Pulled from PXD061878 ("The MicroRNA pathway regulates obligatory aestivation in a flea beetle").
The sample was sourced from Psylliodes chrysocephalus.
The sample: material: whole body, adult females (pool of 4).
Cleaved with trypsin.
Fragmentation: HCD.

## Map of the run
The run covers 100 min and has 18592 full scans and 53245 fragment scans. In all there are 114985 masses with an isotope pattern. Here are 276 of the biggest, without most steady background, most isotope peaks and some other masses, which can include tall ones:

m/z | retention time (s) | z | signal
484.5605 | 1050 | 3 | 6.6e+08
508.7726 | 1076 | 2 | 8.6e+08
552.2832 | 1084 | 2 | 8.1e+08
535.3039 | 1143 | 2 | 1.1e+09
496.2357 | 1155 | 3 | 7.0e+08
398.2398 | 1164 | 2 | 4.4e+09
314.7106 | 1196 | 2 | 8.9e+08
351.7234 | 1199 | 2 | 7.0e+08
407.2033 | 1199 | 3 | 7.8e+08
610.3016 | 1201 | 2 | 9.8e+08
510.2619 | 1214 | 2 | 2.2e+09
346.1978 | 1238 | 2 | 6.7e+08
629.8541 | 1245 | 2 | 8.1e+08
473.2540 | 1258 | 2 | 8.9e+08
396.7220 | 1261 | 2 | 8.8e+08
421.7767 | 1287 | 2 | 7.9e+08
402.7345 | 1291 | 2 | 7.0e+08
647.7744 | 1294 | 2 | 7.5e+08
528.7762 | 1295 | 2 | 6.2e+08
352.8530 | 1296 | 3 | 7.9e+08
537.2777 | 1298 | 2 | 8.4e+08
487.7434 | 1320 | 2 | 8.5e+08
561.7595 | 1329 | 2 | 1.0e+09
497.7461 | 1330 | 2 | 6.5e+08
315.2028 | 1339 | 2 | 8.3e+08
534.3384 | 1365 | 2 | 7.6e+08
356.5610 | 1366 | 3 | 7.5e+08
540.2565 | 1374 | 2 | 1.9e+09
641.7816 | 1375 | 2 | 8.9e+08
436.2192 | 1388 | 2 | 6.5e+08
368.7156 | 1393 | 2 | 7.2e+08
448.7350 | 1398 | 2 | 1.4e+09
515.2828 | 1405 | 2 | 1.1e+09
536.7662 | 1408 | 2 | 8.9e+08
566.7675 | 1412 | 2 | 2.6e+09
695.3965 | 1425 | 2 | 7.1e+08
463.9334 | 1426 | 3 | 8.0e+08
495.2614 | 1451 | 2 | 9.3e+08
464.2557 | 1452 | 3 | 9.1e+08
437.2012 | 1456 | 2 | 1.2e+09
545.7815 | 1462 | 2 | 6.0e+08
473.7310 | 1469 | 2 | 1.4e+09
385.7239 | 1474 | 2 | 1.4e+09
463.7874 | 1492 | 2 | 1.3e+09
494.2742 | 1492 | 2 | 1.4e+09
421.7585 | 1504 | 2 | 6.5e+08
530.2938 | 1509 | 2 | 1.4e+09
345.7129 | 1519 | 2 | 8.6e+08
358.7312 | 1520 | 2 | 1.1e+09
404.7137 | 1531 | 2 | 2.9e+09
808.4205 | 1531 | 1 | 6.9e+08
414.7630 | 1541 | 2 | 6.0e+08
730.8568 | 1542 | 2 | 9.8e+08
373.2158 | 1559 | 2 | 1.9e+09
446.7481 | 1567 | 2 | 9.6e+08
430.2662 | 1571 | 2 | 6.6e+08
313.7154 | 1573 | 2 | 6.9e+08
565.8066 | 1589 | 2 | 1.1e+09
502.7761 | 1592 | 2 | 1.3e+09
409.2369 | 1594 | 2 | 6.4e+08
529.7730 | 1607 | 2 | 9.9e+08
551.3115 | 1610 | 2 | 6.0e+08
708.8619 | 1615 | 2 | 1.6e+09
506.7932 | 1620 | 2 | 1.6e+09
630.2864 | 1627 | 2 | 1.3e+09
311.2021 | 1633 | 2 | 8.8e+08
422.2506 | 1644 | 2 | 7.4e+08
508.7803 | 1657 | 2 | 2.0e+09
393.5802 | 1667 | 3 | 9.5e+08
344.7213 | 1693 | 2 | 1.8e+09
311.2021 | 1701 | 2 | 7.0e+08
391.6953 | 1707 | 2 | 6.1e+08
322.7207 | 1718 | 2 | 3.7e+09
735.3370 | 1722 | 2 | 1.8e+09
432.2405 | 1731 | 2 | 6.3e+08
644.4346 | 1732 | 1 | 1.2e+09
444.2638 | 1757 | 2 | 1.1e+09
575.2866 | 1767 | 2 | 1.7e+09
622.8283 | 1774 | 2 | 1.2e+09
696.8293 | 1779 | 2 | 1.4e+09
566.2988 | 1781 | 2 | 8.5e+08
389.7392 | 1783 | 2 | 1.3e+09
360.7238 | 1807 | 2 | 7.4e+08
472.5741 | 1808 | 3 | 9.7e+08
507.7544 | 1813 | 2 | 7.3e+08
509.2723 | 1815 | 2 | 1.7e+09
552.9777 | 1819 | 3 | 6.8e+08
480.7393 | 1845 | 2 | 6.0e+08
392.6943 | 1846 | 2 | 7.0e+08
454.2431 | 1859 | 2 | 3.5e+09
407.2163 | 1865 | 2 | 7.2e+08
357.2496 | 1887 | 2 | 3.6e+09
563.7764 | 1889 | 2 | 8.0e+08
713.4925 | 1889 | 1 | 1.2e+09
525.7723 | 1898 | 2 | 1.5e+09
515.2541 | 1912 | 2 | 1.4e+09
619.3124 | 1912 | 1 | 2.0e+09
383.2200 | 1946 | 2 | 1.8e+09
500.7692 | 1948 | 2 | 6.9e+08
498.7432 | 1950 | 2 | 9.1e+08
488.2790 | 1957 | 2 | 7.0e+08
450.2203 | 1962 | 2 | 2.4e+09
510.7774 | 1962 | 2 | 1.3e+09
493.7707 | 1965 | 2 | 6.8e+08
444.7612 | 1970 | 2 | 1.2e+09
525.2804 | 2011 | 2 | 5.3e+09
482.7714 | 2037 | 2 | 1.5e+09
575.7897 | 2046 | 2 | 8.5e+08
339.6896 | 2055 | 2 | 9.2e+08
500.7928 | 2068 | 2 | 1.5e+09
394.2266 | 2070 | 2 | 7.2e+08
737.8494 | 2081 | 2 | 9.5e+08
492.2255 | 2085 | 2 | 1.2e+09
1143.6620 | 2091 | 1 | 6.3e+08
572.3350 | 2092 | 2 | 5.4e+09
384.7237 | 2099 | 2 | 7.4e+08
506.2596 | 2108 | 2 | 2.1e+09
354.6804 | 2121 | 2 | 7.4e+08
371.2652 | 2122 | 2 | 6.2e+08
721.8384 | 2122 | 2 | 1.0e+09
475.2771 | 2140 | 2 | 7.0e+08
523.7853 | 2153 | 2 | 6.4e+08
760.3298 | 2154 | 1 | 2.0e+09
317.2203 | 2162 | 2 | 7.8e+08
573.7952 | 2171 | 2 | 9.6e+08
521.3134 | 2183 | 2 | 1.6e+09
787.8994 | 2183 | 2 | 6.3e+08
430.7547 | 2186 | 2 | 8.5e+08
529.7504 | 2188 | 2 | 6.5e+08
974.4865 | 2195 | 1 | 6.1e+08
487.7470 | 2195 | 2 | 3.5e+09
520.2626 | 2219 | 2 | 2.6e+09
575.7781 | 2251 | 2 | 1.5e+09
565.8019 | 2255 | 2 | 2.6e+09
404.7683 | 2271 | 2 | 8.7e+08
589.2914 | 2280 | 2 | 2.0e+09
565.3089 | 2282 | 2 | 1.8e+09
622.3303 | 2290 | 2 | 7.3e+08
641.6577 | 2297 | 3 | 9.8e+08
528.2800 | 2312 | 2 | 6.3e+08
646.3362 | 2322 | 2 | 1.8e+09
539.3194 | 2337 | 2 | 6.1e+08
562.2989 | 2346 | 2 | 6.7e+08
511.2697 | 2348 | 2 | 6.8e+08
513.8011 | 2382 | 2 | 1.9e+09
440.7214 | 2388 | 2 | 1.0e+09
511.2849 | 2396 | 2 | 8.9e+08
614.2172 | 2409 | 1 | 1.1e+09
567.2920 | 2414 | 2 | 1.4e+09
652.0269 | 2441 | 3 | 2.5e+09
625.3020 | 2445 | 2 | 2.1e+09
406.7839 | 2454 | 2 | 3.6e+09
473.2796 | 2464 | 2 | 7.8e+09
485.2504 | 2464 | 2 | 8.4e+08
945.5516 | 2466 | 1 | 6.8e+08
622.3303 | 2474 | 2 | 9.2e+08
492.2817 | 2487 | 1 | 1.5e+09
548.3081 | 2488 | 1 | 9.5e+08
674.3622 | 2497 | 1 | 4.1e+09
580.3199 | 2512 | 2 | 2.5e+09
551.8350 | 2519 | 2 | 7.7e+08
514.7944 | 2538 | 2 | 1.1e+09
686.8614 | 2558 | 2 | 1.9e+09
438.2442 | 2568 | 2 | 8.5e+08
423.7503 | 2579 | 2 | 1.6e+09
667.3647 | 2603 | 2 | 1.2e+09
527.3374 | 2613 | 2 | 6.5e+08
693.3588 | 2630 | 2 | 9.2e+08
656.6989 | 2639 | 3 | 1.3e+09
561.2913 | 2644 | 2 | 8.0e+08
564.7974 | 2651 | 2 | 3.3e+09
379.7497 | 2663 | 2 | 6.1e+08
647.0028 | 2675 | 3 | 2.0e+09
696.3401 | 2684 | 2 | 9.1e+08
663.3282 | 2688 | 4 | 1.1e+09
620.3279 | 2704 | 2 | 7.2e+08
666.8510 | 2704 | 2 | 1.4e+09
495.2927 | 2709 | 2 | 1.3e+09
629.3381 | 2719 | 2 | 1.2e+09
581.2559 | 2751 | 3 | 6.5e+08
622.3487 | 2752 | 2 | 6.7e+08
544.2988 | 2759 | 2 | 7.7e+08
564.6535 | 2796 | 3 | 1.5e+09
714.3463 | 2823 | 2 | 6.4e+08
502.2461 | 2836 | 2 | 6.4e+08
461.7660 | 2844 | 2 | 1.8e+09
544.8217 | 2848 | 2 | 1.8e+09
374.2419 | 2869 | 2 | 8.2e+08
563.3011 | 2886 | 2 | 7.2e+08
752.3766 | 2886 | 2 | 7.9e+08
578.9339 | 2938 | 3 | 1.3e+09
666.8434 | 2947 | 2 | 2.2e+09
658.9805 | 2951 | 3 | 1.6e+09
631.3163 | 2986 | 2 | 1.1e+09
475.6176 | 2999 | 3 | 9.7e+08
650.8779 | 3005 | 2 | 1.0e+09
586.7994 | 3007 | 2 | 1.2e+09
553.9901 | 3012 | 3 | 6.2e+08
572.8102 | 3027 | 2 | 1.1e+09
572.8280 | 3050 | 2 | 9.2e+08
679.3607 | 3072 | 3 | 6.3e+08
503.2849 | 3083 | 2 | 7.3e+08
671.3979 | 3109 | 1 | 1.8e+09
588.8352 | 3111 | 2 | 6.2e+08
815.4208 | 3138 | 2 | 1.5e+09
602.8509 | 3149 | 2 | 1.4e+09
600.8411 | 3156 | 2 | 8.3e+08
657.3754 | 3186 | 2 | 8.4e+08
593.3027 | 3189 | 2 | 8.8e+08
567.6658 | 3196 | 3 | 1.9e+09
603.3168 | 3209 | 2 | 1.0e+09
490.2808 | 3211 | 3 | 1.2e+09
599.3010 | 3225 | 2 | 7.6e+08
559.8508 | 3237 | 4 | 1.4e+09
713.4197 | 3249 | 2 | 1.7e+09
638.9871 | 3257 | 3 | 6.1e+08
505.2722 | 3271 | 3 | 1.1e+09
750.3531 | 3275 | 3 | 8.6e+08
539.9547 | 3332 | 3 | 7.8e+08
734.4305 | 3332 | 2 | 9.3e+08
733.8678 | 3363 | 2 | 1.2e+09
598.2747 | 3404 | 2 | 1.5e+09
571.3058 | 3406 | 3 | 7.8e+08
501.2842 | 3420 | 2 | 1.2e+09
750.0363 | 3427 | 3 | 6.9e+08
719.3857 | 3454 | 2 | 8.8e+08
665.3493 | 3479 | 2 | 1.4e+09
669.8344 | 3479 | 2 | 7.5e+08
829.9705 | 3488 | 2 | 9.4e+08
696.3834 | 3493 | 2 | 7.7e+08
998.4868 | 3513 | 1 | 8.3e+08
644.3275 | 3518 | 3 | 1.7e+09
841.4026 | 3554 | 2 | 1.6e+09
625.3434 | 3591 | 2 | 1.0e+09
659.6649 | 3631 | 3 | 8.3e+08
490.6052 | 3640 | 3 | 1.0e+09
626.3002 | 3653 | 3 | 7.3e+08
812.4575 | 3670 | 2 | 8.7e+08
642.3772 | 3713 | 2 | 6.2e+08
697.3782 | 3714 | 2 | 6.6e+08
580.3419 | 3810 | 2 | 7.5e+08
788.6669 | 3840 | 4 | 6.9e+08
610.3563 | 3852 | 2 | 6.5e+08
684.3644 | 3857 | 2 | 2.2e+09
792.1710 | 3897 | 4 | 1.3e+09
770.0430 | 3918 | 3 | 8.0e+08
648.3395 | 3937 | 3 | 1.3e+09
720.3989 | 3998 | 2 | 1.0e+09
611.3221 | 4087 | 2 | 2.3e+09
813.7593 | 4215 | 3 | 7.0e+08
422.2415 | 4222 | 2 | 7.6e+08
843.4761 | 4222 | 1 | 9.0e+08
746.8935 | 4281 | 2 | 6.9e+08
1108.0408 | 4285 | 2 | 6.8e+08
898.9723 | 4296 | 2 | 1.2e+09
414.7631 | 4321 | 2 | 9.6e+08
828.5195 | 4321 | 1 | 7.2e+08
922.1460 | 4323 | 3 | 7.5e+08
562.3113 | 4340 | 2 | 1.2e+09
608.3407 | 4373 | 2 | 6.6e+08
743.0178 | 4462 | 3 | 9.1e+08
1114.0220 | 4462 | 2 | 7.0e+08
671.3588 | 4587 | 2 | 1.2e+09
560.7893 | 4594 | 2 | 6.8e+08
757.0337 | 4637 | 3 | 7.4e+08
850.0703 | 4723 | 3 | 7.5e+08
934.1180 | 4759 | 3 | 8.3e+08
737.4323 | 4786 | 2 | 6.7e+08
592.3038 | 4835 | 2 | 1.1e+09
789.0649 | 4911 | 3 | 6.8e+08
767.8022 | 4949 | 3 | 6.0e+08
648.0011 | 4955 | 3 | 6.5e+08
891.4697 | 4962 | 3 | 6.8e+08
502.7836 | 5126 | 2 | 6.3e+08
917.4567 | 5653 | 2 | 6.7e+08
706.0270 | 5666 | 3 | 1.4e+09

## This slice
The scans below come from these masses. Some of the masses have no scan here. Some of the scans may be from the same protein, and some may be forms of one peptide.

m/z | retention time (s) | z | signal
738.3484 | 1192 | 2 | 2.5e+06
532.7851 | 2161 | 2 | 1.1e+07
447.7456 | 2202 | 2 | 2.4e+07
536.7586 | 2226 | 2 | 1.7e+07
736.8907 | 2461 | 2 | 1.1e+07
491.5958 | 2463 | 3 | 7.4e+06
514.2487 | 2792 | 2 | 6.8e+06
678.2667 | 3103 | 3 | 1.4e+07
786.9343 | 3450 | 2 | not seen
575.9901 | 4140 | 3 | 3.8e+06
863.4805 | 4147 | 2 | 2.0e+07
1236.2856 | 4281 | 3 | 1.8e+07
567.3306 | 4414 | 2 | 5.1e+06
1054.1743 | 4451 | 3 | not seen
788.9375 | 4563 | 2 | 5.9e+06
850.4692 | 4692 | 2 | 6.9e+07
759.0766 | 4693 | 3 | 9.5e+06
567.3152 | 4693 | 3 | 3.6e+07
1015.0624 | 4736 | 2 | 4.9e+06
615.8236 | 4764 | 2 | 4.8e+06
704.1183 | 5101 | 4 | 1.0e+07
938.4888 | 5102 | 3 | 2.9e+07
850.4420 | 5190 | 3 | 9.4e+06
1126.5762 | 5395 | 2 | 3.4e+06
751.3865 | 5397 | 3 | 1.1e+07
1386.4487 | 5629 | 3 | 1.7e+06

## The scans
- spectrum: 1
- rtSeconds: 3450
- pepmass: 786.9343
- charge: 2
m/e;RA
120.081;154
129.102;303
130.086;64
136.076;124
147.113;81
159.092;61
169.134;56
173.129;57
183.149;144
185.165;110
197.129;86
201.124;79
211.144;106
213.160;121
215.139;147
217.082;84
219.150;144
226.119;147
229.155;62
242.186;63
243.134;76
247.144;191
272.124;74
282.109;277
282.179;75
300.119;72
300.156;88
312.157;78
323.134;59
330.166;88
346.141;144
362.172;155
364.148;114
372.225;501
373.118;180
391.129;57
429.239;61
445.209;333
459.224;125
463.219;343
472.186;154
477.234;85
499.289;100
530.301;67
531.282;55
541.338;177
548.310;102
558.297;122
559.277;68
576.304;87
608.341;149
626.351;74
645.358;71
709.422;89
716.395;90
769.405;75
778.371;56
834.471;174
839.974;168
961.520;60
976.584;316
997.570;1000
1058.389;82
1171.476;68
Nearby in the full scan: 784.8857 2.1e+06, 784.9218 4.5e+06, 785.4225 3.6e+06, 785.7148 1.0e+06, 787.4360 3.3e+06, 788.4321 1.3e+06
Leading candidate: VFDTIPLAASSVPGAK
Confidence in the match: 99%
Interpreted peaks: 147.113 (y1) | 372.225 (y4) | 645.358 (y7) | 716.395 (y8) | 997.570 (y11) | 499.289 (y11^2+) | 247.144 (b2) | 362.172 (b3) | 463.219 (b4) | 576.304 (b5) | 129.102 (y1-18) | 130.086 (y1-17) | 201.124 (y2-17) | 445.209 (b4-18) | 558.297 (b5-18) | 219.150 (a2) | 548.310 (a5) | 169.134 (VP-28 internal) | 183.149 (IP-28 internal) | 197.129 (VP internal) | 211.144 (IP internal) | 215.139 (TI internal) | 217.082 (DT internal) | 226.119 (PGA internal) | 312.157 (DTI-18 internal) | 330.166 (DTI internal) | 346.141 (FDT-18 internal) | 364.148 (FDT internal) | 477.234 (FDTI internal) | 120.081 (immonium F)

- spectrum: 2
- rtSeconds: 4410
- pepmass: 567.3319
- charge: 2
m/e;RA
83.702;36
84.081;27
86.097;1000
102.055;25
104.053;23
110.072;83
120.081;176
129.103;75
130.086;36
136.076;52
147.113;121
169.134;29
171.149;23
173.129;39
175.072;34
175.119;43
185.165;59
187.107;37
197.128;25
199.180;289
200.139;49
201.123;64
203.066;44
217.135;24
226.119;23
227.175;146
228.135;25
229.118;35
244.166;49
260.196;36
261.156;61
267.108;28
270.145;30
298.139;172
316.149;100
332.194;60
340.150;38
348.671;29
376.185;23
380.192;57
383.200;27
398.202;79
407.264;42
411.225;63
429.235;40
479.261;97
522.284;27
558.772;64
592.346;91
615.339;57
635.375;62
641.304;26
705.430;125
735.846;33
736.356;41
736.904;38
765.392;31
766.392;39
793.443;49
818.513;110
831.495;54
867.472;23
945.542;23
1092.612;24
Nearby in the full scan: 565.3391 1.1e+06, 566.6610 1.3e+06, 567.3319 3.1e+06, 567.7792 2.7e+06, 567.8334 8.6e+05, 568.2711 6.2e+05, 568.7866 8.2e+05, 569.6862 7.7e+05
Leading candidate: DSILLIFANK
Confidence in the match: 99%
Interpreted peaks: 147.113 (y1) | 261.156 (y2) | 332.194 (y3) | 479.261 (y4) | 592.346 (y5) | 705.430 (y6) | 818.513 (y7) | 203.066 (b2) | 316.149 (b3) | 429.235 (b4) | 129.103 (y1-18) | 130.086 (y1-17) | 298.139 (b3-18) | 411.225 (b4-18) | 175.072 (a2) | 173.129 (SI-28 internal) | 199.180 (IL-28 internal) | 201.123 (SI internal) | 227.175 (IL internal) | 84.081 (immonium K-17) | 86.097 (immonium L/I) | 120.081 (immonium F)

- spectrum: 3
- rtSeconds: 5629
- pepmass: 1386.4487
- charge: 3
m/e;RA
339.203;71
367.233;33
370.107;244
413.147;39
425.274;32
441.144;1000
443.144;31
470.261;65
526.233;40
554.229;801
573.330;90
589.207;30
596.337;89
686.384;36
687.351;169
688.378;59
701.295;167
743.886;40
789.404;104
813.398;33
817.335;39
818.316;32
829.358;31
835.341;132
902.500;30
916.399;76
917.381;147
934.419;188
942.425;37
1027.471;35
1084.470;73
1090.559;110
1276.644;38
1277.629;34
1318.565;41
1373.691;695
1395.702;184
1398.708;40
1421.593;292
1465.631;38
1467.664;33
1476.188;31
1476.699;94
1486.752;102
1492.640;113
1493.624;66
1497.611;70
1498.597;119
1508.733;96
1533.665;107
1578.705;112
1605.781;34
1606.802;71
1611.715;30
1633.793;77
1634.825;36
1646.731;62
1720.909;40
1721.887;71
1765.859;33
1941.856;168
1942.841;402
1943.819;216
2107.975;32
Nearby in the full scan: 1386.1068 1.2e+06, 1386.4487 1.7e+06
Leading candidate: unknown

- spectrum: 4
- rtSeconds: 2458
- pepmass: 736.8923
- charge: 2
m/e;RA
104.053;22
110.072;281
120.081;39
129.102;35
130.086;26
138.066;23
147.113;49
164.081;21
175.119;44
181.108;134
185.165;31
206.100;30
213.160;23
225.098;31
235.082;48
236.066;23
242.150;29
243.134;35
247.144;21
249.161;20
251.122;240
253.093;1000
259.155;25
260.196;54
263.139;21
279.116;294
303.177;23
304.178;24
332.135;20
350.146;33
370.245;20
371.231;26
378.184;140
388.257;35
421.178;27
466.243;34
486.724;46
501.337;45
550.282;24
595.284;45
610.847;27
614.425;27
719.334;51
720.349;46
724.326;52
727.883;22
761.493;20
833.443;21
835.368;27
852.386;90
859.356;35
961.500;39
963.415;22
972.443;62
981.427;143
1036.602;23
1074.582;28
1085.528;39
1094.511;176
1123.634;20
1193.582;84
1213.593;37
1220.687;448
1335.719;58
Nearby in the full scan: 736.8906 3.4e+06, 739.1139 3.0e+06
Leading candidate: HDPSSSTFLLQIK
Confidence in the match: 99%
Interpreted peaks: 147.113 (y1) | 260.196 (y2) | 388.257 (y3) | 501.337 (y4) | 614.425 (y5) | 761.493 (y6) | 1036.602 (y9) | 1123.634 (y10) | 1220.687 (y11) | 610.847 (y11^2+) | 1335.719 (y12) | 253.093 (b2) | 350.146 (b3) | 859.356 (b8) | 972.443 (b9) | 486.724 (b9^2+) | 1085.528 (b10) | 1213.593 (b11) | 129.102 (y1-18) | 130.086 (y1-17) | 370.245 (y3-18) | 371.231 (y3-17) | 235.082 (b2-18) | 332.135 (b3-18) | 421.178 (b8-18^2+) | 225.098 (a2) | 727.883 (precursor-18^2+) | 242.150 (LQ internal) | 110.072 (immonium H) | 120.081 (immonium F)

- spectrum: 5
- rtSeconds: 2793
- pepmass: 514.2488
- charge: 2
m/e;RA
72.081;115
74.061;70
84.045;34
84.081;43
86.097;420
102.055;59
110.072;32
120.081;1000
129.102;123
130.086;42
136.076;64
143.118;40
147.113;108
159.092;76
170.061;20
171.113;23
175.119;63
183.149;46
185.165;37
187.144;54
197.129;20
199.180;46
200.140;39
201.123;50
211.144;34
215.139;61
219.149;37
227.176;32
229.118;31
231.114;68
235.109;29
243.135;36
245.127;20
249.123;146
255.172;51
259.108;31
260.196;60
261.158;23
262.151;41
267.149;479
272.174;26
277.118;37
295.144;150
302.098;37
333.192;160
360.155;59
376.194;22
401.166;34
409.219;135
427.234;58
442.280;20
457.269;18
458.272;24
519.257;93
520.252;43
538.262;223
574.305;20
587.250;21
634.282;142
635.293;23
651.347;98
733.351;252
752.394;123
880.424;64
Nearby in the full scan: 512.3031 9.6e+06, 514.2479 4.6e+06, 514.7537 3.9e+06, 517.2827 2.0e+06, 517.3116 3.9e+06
Leading candidate: FFVDGEWK
Confidence in the match: 99%
Interpreted peaks: 147.113 (y1) | 333.192 (y2) | 519.257 (y4) | 634.282 (y5) | 733.351 (y6) | 880.424 (y7) | 295.144 (b2) | 129.102 (y1-18) | 130.086 (y1-17) | 267.149 (a2) | 302.098 (DGE internal) | 401.166 (VDGE internal) | 72.081 (immonium V) | 84.045 (immonium E-18) | 84.081 (immonium K-17) | 102.055 (immonium E) | 120.081 (immonium F) | 159.092 (immonium W)
Further peaks fit a co-eluting peptide: EFTLEFSR, charge 2, m/z 514.76; its peaks: 175.119 (y1) | 262.151 (y2) | 277.118 (b2) | 409.219 (y3) | 538.262 (y4) | 651.347 (y5) | 752.394 (y6)

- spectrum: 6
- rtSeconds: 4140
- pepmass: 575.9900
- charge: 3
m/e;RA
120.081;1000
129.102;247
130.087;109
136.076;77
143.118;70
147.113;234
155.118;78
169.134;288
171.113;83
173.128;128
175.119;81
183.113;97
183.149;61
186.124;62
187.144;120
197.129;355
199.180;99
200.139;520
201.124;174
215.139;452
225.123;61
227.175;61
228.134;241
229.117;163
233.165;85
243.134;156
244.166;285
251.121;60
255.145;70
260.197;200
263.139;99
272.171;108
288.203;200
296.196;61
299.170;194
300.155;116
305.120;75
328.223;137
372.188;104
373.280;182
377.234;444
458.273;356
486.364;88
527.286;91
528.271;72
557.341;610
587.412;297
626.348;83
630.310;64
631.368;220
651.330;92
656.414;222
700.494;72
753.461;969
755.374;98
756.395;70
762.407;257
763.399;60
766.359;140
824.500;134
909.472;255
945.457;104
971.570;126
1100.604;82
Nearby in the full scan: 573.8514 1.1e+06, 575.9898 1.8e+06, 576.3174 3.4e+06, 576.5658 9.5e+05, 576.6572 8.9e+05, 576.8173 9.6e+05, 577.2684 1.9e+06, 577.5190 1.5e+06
Leading candidate: NIAVEVEFAPVVSVPR
Confidence in the match: 99%
Interpreted peaks: 175.119 (y1) | 272.171 (y2) | 186.124 (y3^2+) | 458.273 (y4) | 557.341 (y5) | 656.414 (y6) | 753.461 (y7) | 377.234 (y7^2+) | 824.500 (y8) | 971.570 (y9) | 1100.604 (y10) | 228.134 (b2) | 299.170 (b3) | 527.286 (b5) | 626.348 (b6) | 255.145 (y2-17) | 200.139 (a2) | 143.118 (AV-28 internal) | 169.134 (PV-28 internal) | 171.113 (AV internal) | 197.129 (PV internal) | 201.124 (VE-28 internal) | 229.117 (VE internal) | 296.196 (PVV internal) | 300.155 (AVE internal) | 120.081 (immonium F)

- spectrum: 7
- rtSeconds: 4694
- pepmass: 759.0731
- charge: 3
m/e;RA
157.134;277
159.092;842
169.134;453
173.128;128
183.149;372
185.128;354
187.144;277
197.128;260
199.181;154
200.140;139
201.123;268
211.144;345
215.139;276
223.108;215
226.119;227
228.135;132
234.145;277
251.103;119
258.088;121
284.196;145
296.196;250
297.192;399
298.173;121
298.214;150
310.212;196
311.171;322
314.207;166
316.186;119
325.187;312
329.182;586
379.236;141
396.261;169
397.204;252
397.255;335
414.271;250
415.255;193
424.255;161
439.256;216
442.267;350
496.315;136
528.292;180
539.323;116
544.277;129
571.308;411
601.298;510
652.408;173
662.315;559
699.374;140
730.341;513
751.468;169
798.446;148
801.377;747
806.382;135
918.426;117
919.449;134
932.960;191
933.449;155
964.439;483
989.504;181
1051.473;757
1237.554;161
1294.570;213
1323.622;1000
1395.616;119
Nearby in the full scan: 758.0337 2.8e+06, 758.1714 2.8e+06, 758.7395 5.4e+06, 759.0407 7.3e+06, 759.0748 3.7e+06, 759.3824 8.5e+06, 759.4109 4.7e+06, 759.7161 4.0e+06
Leading candidate: ALILNGYGDKDFAVVYEFLK
Confidence in the match: 80%
Interpreted peaks: 699.374 (y5) | 798.446 (y6) | 932.960 (y16^2+) | 989.504 (y17^2+) | 185.128 (b2) | 298.214 (b3) | 157.134 (a2)
Further peaks fit a co-eluting peptide: ITNLPIVETGWSYAEGFYSK, charge 3, m/z 759.05; its peaks: 215.139 (b2) | 234.145 (y2) | 329.182 (b3) | 442.267 (b4) | 539.323 (b5) | 544.277 (y4) | 601.298 (y5) | 652.408 (b6) | 730.341 (y6) | 751.468 (b7) | 801.377 (y7) | 964.439 (y8) | 1051.473 (y9) | 1237.554 (y10) | 1294.570 (y11)

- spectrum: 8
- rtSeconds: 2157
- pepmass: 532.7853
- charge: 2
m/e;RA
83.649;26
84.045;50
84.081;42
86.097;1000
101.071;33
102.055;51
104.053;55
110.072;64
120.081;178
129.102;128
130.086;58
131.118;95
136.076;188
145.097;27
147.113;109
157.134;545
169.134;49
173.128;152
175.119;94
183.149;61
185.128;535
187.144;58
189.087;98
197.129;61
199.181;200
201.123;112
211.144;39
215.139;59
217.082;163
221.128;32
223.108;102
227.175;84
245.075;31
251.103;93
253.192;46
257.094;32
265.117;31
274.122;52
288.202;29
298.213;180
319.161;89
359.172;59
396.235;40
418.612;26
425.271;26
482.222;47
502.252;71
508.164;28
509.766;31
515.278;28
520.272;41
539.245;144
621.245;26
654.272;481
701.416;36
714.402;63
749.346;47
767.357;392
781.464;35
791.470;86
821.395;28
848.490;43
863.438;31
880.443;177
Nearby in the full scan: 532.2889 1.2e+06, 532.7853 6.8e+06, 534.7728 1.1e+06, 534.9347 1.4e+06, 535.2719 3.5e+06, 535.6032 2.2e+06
Leading candidate: ALILN[Deamidated]GYGDK
Confidence in the match: 99%
Interpreted peaks: 147.113 (y1) | 319.161 (y3) | 482.222 (y4) | 539.245 (y5) | 654.272 (y6) | 767.357 (y7) | 880.443 (y8) | 185.128 (b2) | 298.213 (b3) | 129.102 (y1-18) | 130.086 (y1-17) | 749.346 (y7-18) | 157.134 (a2) | 199.181 (LI-28 internal) | 227.175 (LI internal) | 84.081 (immonium K-17) | 86.097 (immonium L/I) | 136.076 (immonium Y)

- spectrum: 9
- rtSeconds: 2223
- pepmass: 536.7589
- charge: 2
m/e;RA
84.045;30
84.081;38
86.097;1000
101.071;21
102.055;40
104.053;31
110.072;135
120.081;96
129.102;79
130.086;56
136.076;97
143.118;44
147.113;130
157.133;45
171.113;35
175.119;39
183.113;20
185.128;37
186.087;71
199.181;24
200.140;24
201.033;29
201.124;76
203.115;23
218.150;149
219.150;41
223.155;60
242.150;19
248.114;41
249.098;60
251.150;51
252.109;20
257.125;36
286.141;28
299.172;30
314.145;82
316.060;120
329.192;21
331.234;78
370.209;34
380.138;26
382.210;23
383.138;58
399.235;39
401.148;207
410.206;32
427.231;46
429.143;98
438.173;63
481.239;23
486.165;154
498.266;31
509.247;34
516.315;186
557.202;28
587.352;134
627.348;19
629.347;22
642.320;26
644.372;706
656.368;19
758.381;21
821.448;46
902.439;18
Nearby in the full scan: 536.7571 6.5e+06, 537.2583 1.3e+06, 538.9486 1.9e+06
Leading candidate: C[Pyro-carbamidomethyl]GDIGAGQIAK
Confidence in the match: 75%
Interpreted peaks: 147.113 (y1) | 218.150 (y2) | 331.234 (y3) | 516.315 (y5) | 587.352 (y6) | 644.372 (y7) | 201.033 (b2) | 316.060 (b3) | 429.143 (b4) | 486.165 (b5) | 557.202 (b6) | 129.102 (y1-18) | 130.086 (y1-17) | 200.140 (y2-18) | 201.124 (y2-17) | 627.348 (y7-17) | 401.148 (a4) | 143.118 (IG-28 internal) | 157.133 (IA-28 internal) | 171.113 (IG internal) | 185.128 (IA internal) | 186.087 (GQ internal) | 242.150 (QI internal) | 257.125 (AGQ internal) | 286.141 (GDI internal) | 299.172 (GQI internal) | 314.145 (GAGQ internal) | 370.209 (AGQI internal) | 84.045 (immonium Q-17) | 84.081 (immonium K-17) | 86.097 (immonium L/I) | 101.071 (immonium Q)

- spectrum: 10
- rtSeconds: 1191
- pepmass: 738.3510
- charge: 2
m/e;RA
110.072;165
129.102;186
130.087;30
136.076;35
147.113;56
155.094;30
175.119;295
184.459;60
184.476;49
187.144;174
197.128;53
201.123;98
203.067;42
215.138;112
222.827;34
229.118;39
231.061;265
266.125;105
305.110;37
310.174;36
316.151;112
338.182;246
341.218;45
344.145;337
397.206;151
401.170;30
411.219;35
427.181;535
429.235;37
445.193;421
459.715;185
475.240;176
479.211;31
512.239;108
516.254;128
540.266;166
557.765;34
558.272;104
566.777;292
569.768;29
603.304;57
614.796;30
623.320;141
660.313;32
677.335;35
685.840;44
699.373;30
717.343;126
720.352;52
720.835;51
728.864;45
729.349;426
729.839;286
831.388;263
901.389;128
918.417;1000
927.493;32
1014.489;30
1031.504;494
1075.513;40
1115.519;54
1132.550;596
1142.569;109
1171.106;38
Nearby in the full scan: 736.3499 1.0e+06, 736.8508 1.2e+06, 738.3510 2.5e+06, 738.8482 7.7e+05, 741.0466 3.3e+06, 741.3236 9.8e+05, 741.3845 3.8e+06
Leading candidate: DDITLSNNQHYR
Confidence in the match: 99%
Interpreted peaks: 175.119 (y1) | 338.182 (y2) | 475.240 (y3) | 603.304 (y4) | 717.343 (y5) | 831.388 (y6) | 918.417 (y7) | 459.715 (y7^2+) | 1031.504 (y8) | 516.254 (y8^2+) | 1132.550 (y9) | 566.777 (y9^2+) | 623.320 (y10^2+) | 231.061 (b2) | 344.145 (b3) | 445.193 (b4) | 558.272 (b5) | 901.389 (y7-17) | 1115.519 (y9-17) | 427.181 (b4-18) | 540.266 (b5-18) | 203.067 (a2) | 316.151 (a3) | 729.349 (precursor-18^2+) | 729.839 (precursor-17^2+) | 187.144 (IT-28 internal) | 197.128 (IT-18 internal) | 201.123 (LS internal) | 215.138 (IT internal) | 229.118 (DI internal) | 266.125 (QH internal) | 110.072 (immonium H) | 136.076 (immonium Y)

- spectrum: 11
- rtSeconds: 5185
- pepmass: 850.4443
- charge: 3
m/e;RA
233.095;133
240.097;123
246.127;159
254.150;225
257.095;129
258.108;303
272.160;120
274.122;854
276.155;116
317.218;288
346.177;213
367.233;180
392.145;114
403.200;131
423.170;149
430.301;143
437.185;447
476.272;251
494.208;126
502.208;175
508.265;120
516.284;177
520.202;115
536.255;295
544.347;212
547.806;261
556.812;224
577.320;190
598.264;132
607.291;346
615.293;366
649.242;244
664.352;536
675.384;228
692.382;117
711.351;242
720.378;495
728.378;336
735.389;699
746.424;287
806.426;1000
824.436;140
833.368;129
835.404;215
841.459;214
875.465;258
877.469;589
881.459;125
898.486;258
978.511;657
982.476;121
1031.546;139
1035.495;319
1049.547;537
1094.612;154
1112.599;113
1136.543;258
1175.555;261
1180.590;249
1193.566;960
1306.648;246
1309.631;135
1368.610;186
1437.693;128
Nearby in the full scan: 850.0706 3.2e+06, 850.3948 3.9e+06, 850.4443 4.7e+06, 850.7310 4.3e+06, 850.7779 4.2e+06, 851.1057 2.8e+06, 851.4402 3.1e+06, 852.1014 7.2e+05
Leading candidate: LC[Carbamidomethyl]NNLILGITMIGTC[Carbamidomethyl]EAMNLGIK
Confidence in the match: 90%
Interpreted peaks: 317.218 (y3) | 430.301 (y4) | 544.347 (y5) | 675.384 (y6) | 746.424 (y7) | 875.465 (y8) | 1035.495 (y9) | 1136.543 (y10) | 1193.566 (y11) | 1306.648 (y12) | 1437.693 (y13) | 274.122 (b2) | 502.208 (b4) | 615.293 (b5) | 728.378 (b6) | 841.459 (b7) | 898.486 (b8) | 1175.555 (y11-18) | 598.264 (b5-17) | 711.351 (b6-17) | 824.436 (b7-17) | 881.459 (b8-17) | 1094.612 (b10-18) | 246.127 (a2) | 254.150 (GIT-18 internal) | 272.160 (GIT internal) | 346.177 (ITM internal) | 403.200 (GITM internal)

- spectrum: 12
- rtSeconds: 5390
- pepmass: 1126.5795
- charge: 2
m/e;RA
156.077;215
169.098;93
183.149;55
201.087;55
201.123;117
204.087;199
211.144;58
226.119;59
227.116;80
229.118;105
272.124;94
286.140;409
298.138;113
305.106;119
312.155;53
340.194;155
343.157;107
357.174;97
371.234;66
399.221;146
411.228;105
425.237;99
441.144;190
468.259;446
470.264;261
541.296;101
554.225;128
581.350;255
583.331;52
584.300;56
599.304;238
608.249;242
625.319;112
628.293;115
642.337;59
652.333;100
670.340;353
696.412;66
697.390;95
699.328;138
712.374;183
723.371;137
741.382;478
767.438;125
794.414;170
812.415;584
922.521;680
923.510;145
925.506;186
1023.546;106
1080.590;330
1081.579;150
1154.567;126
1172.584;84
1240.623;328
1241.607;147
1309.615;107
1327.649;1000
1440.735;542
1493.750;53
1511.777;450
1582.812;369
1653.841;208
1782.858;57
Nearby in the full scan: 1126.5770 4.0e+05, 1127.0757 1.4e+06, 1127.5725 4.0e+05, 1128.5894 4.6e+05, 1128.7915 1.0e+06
Leading candidate: DLGLAEAAALSC[Carbamidomethyl]GTPLMLGALAH
Confidence in the match: 99%
Interpreted peaks: 156.077 (y1) | 227.116 (y2) | 340.194 (y3) | 411.228 (y4) | 468.259 (y5) | 581.350 (y6) | 712.374 (y7) | 922.521 (y9) | 1023.546 (y10) | 1080.590 (y11) | 1240.623 (y12) | 1327.649 (y13) | 1440.735 (y14) | 1511.777 (y15) | 1582.812 (y16) | 1653.841 (y17) | 1782.858 (y18) | 229.118 (b2) | 286.140 (b3) | 399.221 (b4) | 470.264 (b5) | 599.304 (b6) | 670.340 (b7) | 741.382 (b8) | 812.415 (b9) | 925.506 (b10) | 1172.584 (b12) | 1309.615 (y13-18) | 1493.750 (y15-18) | 652.333 (b7-18) | 723.371 (b8-18) | 794.414 (b9-18) | 1154.567 (b12-18) | 201.123 (a2) | 183.149 (PL-28 internal) | 201.087 (AE internal) | 211.144 (PL internal) | 272.124 (AEA internal) | 583.331 (PLMLGA internal)

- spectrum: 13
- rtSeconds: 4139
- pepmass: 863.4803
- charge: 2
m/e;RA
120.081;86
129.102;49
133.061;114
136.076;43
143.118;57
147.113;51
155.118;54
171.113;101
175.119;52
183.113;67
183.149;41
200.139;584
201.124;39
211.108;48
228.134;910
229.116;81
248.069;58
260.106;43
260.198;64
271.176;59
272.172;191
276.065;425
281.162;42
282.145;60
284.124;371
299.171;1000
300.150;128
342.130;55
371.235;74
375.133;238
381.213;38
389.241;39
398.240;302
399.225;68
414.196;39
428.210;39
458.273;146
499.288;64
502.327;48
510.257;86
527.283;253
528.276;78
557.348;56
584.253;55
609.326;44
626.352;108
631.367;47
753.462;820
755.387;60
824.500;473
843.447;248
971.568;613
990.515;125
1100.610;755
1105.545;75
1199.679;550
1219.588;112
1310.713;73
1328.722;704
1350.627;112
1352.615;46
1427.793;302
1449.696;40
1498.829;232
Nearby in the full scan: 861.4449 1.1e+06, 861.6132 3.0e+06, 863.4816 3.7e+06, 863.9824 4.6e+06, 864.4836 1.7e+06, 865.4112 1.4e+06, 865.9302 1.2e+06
The same neutral mass as scan 6, in a different charge state and at about the same time. Recurring here: that scan's b6, y1, y2, y4, y7, y8, y9 and y10.
Leading candidate: NIAVEVEFAPVVSVPR
Confidence in the match: 99%
Interpreted peaks: 175.119 (y1) | 272.172 (y2) | 458.273 (y4) | 753.462 (y7) | 824.500 (y8) | 971.568 (y9) | 1100.610 (y10) | 1199.679 (y11) | 1328.722 (y12) | 1427.793 (y13) | 1498.829 (y14) | 228.134 (b2) | 299.171 (b3) | 398.240 (b4) | 527.283 (b5) | 626.352 (b6) | 755.387 (b7) | 1310.713 (y12-18) | 211.108 (b2-17) | 281.162 (b3-18) | 282.145 (b3-17) | 381.213 (b4-17) | 510.257 (b5-17) | 609.326 (b6-17) | 200.139 (a2) | 271.176 (a3) | 499.288 (a5) | 143.118 (AV-28 internal) | 171.113 (AV internal) | 399.225 (AVEV internal) | 120.081 (immonium F)

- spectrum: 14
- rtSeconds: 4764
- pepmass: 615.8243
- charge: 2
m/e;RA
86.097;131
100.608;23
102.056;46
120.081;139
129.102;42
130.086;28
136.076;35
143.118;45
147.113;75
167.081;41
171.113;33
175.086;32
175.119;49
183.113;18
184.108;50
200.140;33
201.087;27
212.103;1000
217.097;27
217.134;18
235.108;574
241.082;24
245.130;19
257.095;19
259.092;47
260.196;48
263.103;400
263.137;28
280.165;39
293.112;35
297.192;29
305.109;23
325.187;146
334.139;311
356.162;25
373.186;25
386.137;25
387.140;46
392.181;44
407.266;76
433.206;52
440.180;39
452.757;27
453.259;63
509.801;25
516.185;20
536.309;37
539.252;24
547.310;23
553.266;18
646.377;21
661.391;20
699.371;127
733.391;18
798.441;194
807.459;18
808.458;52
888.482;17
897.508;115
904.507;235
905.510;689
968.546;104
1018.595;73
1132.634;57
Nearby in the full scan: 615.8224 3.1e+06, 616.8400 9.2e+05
Leading candidate: DFAVVYEFLK
Confidence in the match: 99%
Interpreted peaks: 147.113 (y1) | 260.196 (y2) | 407.266 (y3) | 536.309 (y4) | 699.371 (y5) | 798.441 (y6) | 897.508 (y7) | 968.546 (y8) | 263.103 (b2) | 334.139 (b3) | 433.206 (b4) | 129.102 (y1-18) | 130.086 (y1-17) | 235.108 (a2) | 143.118 (AV-28 internal) | 171.113 (AV internal) | 263.137 (VY internal) | 293.112 (YE internal) | 392.181 (VYE internal) | 440.180 (YEF internal) | 539.252 (VYEF internal) | 553.266 (YEFL internal) | 86.097 (immonium L/I) | 102.056 (immonium E) | 120.081 (immonium F) | 136.076 (immonium Y)

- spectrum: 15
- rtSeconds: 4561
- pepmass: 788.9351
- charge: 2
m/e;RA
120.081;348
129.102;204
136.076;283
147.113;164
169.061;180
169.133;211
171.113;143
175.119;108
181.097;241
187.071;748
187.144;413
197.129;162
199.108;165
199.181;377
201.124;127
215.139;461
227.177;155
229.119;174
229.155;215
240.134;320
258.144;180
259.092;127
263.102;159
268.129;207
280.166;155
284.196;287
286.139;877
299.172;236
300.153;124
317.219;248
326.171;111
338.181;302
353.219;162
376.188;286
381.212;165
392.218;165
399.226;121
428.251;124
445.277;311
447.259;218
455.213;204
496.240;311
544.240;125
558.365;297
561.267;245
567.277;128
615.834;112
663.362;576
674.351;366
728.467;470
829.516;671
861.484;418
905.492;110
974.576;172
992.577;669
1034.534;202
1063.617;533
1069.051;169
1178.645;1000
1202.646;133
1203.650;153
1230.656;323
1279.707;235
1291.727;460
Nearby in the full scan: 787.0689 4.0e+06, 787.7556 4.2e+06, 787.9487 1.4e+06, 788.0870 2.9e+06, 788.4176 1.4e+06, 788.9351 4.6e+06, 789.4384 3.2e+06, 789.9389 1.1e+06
Leading candidate: PTVTGFLPLVVDYR
Confidence in the match: 90%
Interpreted peaks: 175.119 (y1) | 338.181 (y2) | 861.484 (y7) | 974.576 (y8) | 1178.645 (y10) | 1279.707 (y11) | 199.108 (b2) | 399.226 (b4) | 181.097 (b2-18) | 280.166 (b3-18) | 381.212 (b4-18) | 171.113 (a2) | 240.134 (VTG-18 internal) | 258.144 (VTG internal) | 120.081 (immonium F) | 136.076 (immonium Y)

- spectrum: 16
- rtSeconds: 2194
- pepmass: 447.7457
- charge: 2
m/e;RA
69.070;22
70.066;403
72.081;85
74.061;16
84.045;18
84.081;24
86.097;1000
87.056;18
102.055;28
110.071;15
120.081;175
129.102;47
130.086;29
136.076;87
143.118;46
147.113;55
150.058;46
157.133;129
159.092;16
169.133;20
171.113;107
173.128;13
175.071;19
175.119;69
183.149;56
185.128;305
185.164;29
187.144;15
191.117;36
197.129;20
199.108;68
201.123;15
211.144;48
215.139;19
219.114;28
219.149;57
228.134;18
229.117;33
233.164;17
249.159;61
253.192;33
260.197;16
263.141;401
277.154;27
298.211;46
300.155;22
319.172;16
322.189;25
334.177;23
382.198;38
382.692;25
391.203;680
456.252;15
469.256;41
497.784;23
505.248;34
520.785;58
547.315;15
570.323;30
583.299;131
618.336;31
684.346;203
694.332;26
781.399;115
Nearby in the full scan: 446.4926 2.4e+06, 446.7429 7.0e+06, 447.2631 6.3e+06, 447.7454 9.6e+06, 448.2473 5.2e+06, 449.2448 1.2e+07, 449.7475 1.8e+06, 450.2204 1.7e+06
Leading candidate: IPTNFFR
Confidence in the match: 95%
Interpreted peaks: 175.119 (y1) | 322.189 (y2) | 469.256 (y3) | 583.299 (y4) | 684.346 (y5) | 781.399 (y6) | 391.203 (y6^2+) | 211.144 (b2) | 382.198 (y6-18^2+) | 382.692 (y6-17^2+) | 183.149 (a2) | 171.113 (PT-28 internal) | 199.108 (PT internal) | 70.066 (immonium P) | 74.061 (immonium T) | 86.097 (immonium L/I) | 87.056 (immonium N) | 120.081 (immonium F)

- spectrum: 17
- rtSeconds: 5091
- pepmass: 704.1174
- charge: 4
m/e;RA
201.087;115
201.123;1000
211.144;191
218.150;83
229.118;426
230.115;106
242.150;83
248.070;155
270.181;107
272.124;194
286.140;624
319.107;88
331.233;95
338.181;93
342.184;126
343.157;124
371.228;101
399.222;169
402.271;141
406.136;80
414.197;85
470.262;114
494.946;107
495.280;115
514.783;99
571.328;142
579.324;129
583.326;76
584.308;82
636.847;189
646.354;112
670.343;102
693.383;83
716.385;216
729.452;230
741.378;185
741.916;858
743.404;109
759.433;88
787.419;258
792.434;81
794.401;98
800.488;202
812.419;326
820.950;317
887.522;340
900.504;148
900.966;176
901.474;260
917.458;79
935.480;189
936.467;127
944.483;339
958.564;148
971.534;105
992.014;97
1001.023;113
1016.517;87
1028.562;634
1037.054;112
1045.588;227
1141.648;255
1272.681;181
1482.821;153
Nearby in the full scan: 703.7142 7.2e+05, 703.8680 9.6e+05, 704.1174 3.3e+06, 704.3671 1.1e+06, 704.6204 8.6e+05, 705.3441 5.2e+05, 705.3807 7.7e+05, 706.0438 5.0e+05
Leading candidate: DLGLAEAAALSC[Carbamidomethyl]GTPLMLGALAHQIYR via the M+1 peak
Confidence in the match: 99%
Interpreted peaks: 338.181 (y2) | 579.324 (y4) | 716.385 (y5) | 787.419 (y6) | 900.504 (y7) | 971.534 (y8) | 1028.562 (y9) | 514.783 (y9^2+) | 1141.648 (y10) | 571.328 (y10^2+) | 1272.681 (y11) | 636.847 (y11^2+) | 693.383 (y12^2+) | 1482.821 (y13) | 741.916 (y13^2+) | 494.946 (y13^3+) | 792.434 (y14^2+) | 820.950 (y15^2+) | 900.966 (y16^2+) | 944.483 (y17^2+) | 1001.023 (y18^2+) | 229.118 (b2) | 286.140 (b3) | 399.222 (b4) | 470.262 (b5) | 670.343 (b7) | 741.378 (b8) | 812.419 (b9) | 935.480 (y17-18^2+) | 992.014 (y18-18^2+) | 794.401 (b9-18) | 201.123 (a2) | 371.228 (a4) | 201.087 (AE internal) | 211.144 (PL internal) | 242.150 (QI internal) | 248.070 (SC[Carbamidomethyl] internal) | 272.124 (AEA internal) | 319.107 (C[Carbamidomethyl]GT internal) | 342.184 (PLM internal) | 406.136 (SC[Carbamidomethyl]GT internal) | 583.326 (PLMLGA internal) | 495.280 (y13^3+ 13C) | 901.474 (y16^2+ 13C)

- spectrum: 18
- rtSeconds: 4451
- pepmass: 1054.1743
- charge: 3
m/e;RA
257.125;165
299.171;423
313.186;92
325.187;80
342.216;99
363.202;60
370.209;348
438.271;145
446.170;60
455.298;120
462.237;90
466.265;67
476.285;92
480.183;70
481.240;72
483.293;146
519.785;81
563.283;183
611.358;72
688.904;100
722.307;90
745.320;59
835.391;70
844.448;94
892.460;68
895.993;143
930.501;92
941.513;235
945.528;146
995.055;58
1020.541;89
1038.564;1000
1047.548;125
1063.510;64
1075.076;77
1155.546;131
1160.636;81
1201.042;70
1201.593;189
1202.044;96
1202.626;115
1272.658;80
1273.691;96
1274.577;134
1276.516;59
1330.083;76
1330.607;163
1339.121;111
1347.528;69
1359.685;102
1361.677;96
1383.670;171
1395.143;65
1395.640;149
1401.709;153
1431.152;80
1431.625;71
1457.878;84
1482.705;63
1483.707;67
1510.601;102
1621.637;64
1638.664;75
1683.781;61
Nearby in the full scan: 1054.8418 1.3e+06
Leading candidate: LGQALQFDMDLEC[Carbamidomethyl]HVEAYPPPAITWEK via the M+2 peak
Confidence in the match: 90%
Interpreted peaks: 462.237 (y3) | 563.283 (y4) | 844.448 (y7) | 941.513 (y8) | 1038.564 (y9) | 519.785 (y9^2+) | 1272.658 (y11) | 1401.709 (y12) | 1201.042 (y20^2+) | 1274.577 (y21^2+) | 1395.143 (y23^2+) | 299.171 (b3) | 370.209 (b4) | 483.293 (b5) | 611.358 (b6) | 1020.541 (y9-18) | 1330.083 (y22-17^2+) | 466.265 (b5-17) | 342.216 (a4) | 455.298 (a5) | 257.125 (GQA internal) | 313.186 (QAL internal) | 363.202 (PPPA internal) | 476.285 (PPPAI internal) | 1395.640 (y23^2+ 13C)

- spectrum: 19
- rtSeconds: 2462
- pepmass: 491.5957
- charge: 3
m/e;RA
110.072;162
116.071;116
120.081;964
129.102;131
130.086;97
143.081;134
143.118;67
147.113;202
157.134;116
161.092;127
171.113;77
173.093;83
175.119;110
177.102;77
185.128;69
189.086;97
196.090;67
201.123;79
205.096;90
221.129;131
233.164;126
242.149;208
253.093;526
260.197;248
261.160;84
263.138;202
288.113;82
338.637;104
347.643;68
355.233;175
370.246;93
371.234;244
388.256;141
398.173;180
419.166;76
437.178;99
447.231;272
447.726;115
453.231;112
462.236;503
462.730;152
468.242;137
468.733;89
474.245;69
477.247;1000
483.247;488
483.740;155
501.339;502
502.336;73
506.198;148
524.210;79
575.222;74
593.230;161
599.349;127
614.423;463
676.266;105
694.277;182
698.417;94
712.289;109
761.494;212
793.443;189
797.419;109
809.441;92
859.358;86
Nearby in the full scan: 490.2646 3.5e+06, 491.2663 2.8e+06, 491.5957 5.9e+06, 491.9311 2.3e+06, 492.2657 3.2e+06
The same neutral mass as scan 4, in a different charge state and at about the same time. Recurring here: that scan's b2, b8, y1, y2, y3, y4, y5 and y6.
Leading candidate: HDPSSSTFLLQIK
Confidence in the match: 99%
Interpreted peaks: 147.113 (y1) | 260.197 (y2) | 388.256 (y3) | 501.339 (y4) | 614.423 (y5) | 761.494 (y6) | 253.093 (b2) | 437.178 (b4) | 524.210 (b5) | 712.289 (b7) | 859.358 (b8) | 129.102 (y1-18) | 130.086 (y1-17) | 370.246 (y3-18) | 419.166 (b4-18) | 506.198 (b5-18) | 593.230 (b6-18) | 694.277 (b7-18) | 347.643 (b7-18^2+) | 161.092 (ST-28 internal) | 189.086 (ST internal) | 233.164 (FL-28 internal) | 242.149 (LQ internal) | 261.160 (FL internal) | 355.233 (LLQ internal) | 110.072 (immonium H) | 120.081 (immonium F)

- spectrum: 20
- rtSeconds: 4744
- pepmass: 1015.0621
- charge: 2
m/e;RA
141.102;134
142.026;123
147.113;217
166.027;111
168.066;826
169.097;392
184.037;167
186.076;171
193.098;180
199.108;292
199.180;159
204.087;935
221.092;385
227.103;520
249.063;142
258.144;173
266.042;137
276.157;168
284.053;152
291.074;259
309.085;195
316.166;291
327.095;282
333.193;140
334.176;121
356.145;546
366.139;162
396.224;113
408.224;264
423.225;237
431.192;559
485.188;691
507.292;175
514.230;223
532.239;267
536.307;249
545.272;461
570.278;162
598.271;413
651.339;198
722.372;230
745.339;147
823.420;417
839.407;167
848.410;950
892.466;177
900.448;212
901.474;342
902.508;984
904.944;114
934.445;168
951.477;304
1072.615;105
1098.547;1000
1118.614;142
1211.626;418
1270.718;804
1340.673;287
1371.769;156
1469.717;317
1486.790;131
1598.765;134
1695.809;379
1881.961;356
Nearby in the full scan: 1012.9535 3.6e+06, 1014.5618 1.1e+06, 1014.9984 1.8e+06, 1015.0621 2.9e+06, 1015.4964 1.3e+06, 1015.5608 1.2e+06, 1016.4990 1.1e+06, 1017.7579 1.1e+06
Leading candidate: LLPAFDTPTGIPNALVNFK via the M+1 peak
Confidence in the match: 99%
Interpreted peaks: 147.113 (y1) | 408.224 (y3) | 507.292 (y4) | 902.508 (y8) | 1072.615 (y10) | 1270.718 (y12) | 1371.769 (y13) | 1486.790 (y14) | 901.474 (y17^2+) | 892.466 (y17-18^2+) | 199.180 (a2)

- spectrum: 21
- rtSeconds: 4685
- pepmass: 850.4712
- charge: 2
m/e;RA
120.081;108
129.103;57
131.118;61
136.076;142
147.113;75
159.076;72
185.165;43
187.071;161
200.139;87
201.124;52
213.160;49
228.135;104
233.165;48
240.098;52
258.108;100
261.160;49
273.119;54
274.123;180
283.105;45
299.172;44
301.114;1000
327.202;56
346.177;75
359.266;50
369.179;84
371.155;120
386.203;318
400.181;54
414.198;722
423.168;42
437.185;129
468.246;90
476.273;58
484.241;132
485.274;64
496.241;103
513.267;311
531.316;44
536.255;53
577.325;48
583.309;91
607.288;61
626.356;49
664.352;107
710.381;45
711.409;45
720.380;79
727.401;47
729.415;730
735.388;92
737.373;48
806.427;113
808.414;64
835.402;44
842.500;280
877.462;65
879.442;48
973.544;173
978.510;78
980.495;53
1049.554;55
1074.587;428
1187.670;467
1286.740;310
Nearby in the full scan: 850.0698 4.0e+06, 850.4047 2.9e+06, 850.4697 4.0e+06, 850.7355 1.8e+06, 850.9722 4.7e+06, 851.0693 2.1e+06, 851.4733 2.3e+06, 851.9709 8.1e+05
Leading candidate: DANIVITMLPTGDIVK
Confidence in the match: 99%
Interpreted peaks: 147.113 (y1) | 359.266 (y3) | 531.316 (y5) | 729.415 (y7) | 842.500 (y8) | 973.544 (y9) | 1074.587 (y10) | 1187.670 (y11) | 1286.740 (y12) | 187.071 (b2) | 301.114 (b3) | 414.198 (b4) | 513.267 (b5) | 626.356 (b6) | 727.401 (b7) | 129.103 (y1-18) | 711.409 (y7-18) | 283.105 (b3-18) | 496.241 (b5-17) | 159.076 (a2) | 273.119 (a3) | 386.203 (a4) | 485.274 (a5) | 185.165 (IV-28 internal) | 200.139 (NI-28 internal) | 213.160 (IV internal) | 228.135 (NI internal) | 299.172 (ANI internal) | 327.202 (NIV internal) | 346.177 (ITM internal) | 371.155 (PTGD internal) | 484.241 (PTGDI internal) | 583.309 (PTGDIV internal)

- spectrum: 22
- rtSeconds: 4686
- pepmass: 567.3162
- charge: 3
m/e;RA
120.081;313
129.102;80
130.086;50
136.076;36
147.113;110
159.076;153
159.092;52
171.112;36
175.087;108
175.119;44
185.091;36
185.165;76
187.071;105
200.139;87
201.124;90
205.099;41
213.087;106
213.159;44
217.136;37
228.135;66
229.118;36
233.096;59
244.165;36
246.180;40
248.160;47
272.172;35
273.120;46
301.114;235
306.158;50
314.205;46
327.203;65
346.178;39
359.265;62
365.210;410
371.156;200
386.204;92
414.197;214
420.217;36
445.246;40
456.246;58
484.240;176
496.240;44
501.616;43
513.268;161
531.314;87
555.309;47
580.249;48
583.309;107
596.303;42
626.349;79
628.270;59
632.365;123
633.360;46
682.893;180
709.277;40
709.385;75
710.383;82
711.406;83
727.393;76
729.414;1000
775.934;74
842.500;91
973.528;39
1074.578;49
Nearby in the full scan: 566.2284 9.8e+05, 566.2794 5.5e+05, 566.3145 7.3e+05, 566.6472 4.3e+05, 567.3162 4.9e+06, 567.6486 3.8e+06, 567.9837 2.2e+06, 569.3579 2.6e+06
The same neutral mass as scan 21, at another charge and at about the same time. Shared peaks include scan 21's b7, y1, y3, y5, y7, y8, y9 and y10.
Leading candidate: DANIVITMLPTGDIVK
Confidence in the match: 99%
Interpreted peaks: 147.113 (y1) | 246.180 (y2) | 359.265 (y3) | 531.314 (y5) | 632.365 (y6) | 729.414 (y7) | 365.210 (y7^2+) | 842.500 (y8) | 973.528 (y9) | 1074.578 (y10) | 187.071 (b2) | 301.114 (b3) | 414.197 (b4) | 513.268 (b5) | 626.349 (b6) | 727.393 (b7) | 129.102 (y1-18) | 130.086 (y1-17) | 711.406 (y7-18) | 496.240 (b5-17) | 709.385 (b7-18) | 159.076 (a2) | 273.120 (a3) | 386.204 (a4) | 185.165 (IV-28 internal) | 200.139 (NI-28 internal) | 201.124 (DI-28 internal) | 205.099 (TM-28 internal) | 213.159 (IV internal) | 228.135 (NI internal) | 229.118 (DI internal) | 233.096 (TM internal) | 314.205 (VIT internal) | 327.203 (NIV internal) | 346.178 (ITM internal) | 371.156 (PTGD internal) | 445.246 (VITM internal) | 484.240 (PTGDI internal) | 583.309 (PTGDIV internal)

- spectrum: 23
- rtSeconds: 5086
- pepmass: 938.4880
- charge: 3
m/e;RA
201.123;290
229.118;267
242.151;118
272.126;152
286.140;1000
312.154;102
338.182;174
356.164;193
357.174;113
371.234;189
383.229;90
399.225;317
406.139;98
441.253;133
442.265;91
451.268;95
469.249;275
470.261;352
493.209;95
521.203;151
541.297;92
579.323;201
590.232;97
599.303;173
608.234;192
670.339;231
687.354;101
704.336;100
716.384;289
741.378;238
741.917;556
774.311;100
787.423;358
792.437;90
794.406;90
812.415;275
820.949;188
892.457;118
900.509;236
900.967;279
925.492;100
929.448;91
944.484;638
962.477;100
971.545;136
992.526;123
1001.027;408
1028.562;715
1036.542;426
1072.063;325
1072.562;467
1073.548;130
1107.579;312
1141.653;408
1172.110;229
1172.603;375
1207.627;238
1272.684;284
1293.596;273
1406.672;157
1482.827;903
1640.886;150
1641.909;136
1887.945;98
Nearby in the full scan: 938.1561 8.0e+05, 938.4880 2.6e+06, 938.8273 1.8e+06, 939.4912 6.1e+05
Leading candidate: DLGLAEAAALSC[Carbamidomethyl]GTPLMLGALAHQIYR via the M+1 peak
Confidence in the match: 99%
Interpreted peaks: 338.182 (y2) | 451.268 (y3) | 579.323 (y4) | 716.384 (y5) | 787.423 (y6) | 900.509 (y7) | 971.545 (y8) | 1028.562 (y9) | 1141.653 (y10) | 1272.684 (y11) | 1482.827 (y13) | 741.917 (y13^2+) | 792.437 (y14^2+) | 1640.886 (y15) | 820.949 (y15^2+) | 900.967 (y16^2+) | 1887.945 (y17) | 944.484 (y17^2+) | 1001.027 (y18^2+) | 1036.542 (y19^2+) | 1072.063 (y20^2+) | 1107.579 (y21^2+) | 1172.110 (y22^2+) | 1207.627 (y23^2+) | 229.118 (b2) | 286.140 (b3) | 399.225 (b4) | 470.261 (b5) | 599.303 (b6) | 670.339 (b7) | 741.378 (b8) | 812.415 (b9) | 925.492 (b10) | 892.457 (y16-17^2+) | 794.406 (b9-18) | 1172.603 (b24-18^2+) | 201.123 (a2) | 442.265 (a5) | 242.151 (QI internal) | 272.126 (AEA internal) | 406.139 (SC[Carbamidomethyl]GT internal) | 1072.562 (y20^2+ 13C)

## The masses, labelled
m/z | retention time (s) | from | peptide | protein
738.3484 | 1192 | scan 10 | DDITLSNNQHYR | Ig-like domain-containing protein (A0A9P0GG05)
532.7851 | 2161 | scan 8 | ALILN[Deamidated]GYGDK | 3-hydroxyisobutyrate dehydrogenase (A0A9P0GDR8)
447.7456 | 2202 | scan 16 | IPTNFFR | polyribonucleotide nucleotidyltransferase (A0A9P0D3R5)
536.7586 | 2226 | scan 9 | C[Pyro-carbamidomethyl]GDIGAGQIAK (uncertain) | 3-hydroxyisobutyrate dehydrogenase (A0A9P0GDR8), if the peptide is right
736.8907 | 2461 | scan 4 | HDPSSSTFLLQIK | Ig-like domain-containing protein (A0A9P0GG05)
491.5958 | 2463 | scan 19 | HDPSSSTFLLQIK | Ig-like domain-containing protein (A0A9P0GG05)
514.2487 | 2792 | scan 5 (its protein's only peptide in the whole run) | FFVDGEWK | 5'-AMP-activated protein kinase subunit beta-1 (A0A9P0CG36) (rests on one peptide)
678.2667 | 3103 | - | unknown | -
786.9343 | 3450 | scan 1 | VFDTIPLAASSVPGAK | 3-hydroxyisobutyrate dehydrogenase (A0A9P0GDR8)
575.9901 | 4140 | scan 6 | NIAVEVEFAPVVSVPR | Ig-like domain-containing protein (A0A9P0GG05)
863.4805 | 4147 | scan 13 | NIAVEVEFAPVVSVPR | Ig-like domain-containing protein (A0A9P0GG05)
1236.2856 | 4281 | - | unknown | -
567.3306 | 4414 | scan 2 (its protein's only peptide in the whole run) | DSILLIFANK | ADP-ribosylation factor (A0A9P0GF68) (rests on one peptide)
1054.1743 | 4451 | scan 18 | LGQALQFDMDLEC[Carbamidomethyl]HVEAYPPPAITWEK via the M+2 peak | Ig-like domain-containing protein (A0A9P0GG05)
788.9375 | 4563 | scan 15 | PTVTGFLPLVVDYR | polyribonucleotide nucleotidyltransferase (A0A9P0D3R5)
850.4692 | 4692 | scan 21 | DANIVITMLPTGDIVK | 3-hydroxyisobutyrate dehydrogenase (A0A9P0GDR8)
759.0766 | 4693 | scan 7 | ALILNGYGDKDFAVVYEFLK (uncertain) | 3-hydroxyisobutyrate dehydrogenase (A0A9P0GDR8), if the peptide is right
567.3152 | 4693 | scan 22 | DANIVITMLPTGDIVK | 3-hydroxyisobutyrate dehydrogenase (A0A9P0GDR8)
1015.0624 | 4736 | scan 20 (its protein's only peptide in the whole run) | LLPAFDTPTGIPNALVNFK via the M+1 peak | alpha-1,2-Mannosidase (A0A9P0CG33) (rests on one peptide)
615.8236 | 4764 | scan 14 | DFAVVYEFLK | 3-hydroxyisobutyrate dehydrogenase (A0A9P0GDR8)
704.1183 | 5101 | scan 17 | DLGLAEAAALSC[Carbamidomethyl]GTPLMLGALAHQIYR via the M+1 peak | 3-hydroxyisobutyrate dehydrogenase (A0A9P0GDR8)
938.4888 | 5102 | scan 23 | DLGLAEAAALSC[Carbamidomethyl]GTPLMLGALAHQIYR via the M+1 peak | 3-hydroxyisobutyrate dehydrogenase (A0A9P0GDR8)
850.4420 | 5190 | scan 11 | LC[Carbamidomethyl]NNLILGITMIGTC[Carbamidomethyl]EAMNLGIK | 3-hydroxyisobutyrate dehydrogenase (A0A9P0GDR8)
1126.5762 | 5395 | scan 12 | DLGLAEAAALSC[Carbamidomethyl]GTPLMLGALAH | 3-hydroxyisobutyrate dehydrogenase (A0A9P0GDR8)
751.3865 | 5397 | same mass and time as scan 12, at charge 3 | DLGLAEAAALSC[Carbamidomethyl]GTPLMLGALAH | 3-hydroxyisobutyrate dehydrogenase (A0A9P0GDR8)
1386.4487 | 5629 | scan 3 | unknown | -

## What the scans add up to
- Scans 1, 8, 11, 12, 14, 17, 21, 22 and 23: 7 peptides of 3-hydroxyisobutyrate dehydrogenase (PSYICH_LOCUS6988, A0A9P0GDR8). These scans cover residues 46-61, 72-87, 187-209 and 262-308 of its 312 residues. Scans 7 and 9 may belong here too.
- Scans 4, 6, 10, 13, 18 and 19: 4 peptides of Ig-like domain-containing protein (PSYICH_LOCUS9488, A0A9P0GG05). These scans cover residues 88-100, 216-231 and 234-272 of its 363 residues.
- Scans 15 and 16: 2 peptides of polyribonucleotide nucleotidyltransferase (PSYICH_LOCUS13330, A0A9P0D3R5). These scans cover residues 83-96 and 105-111 of its 750 residues.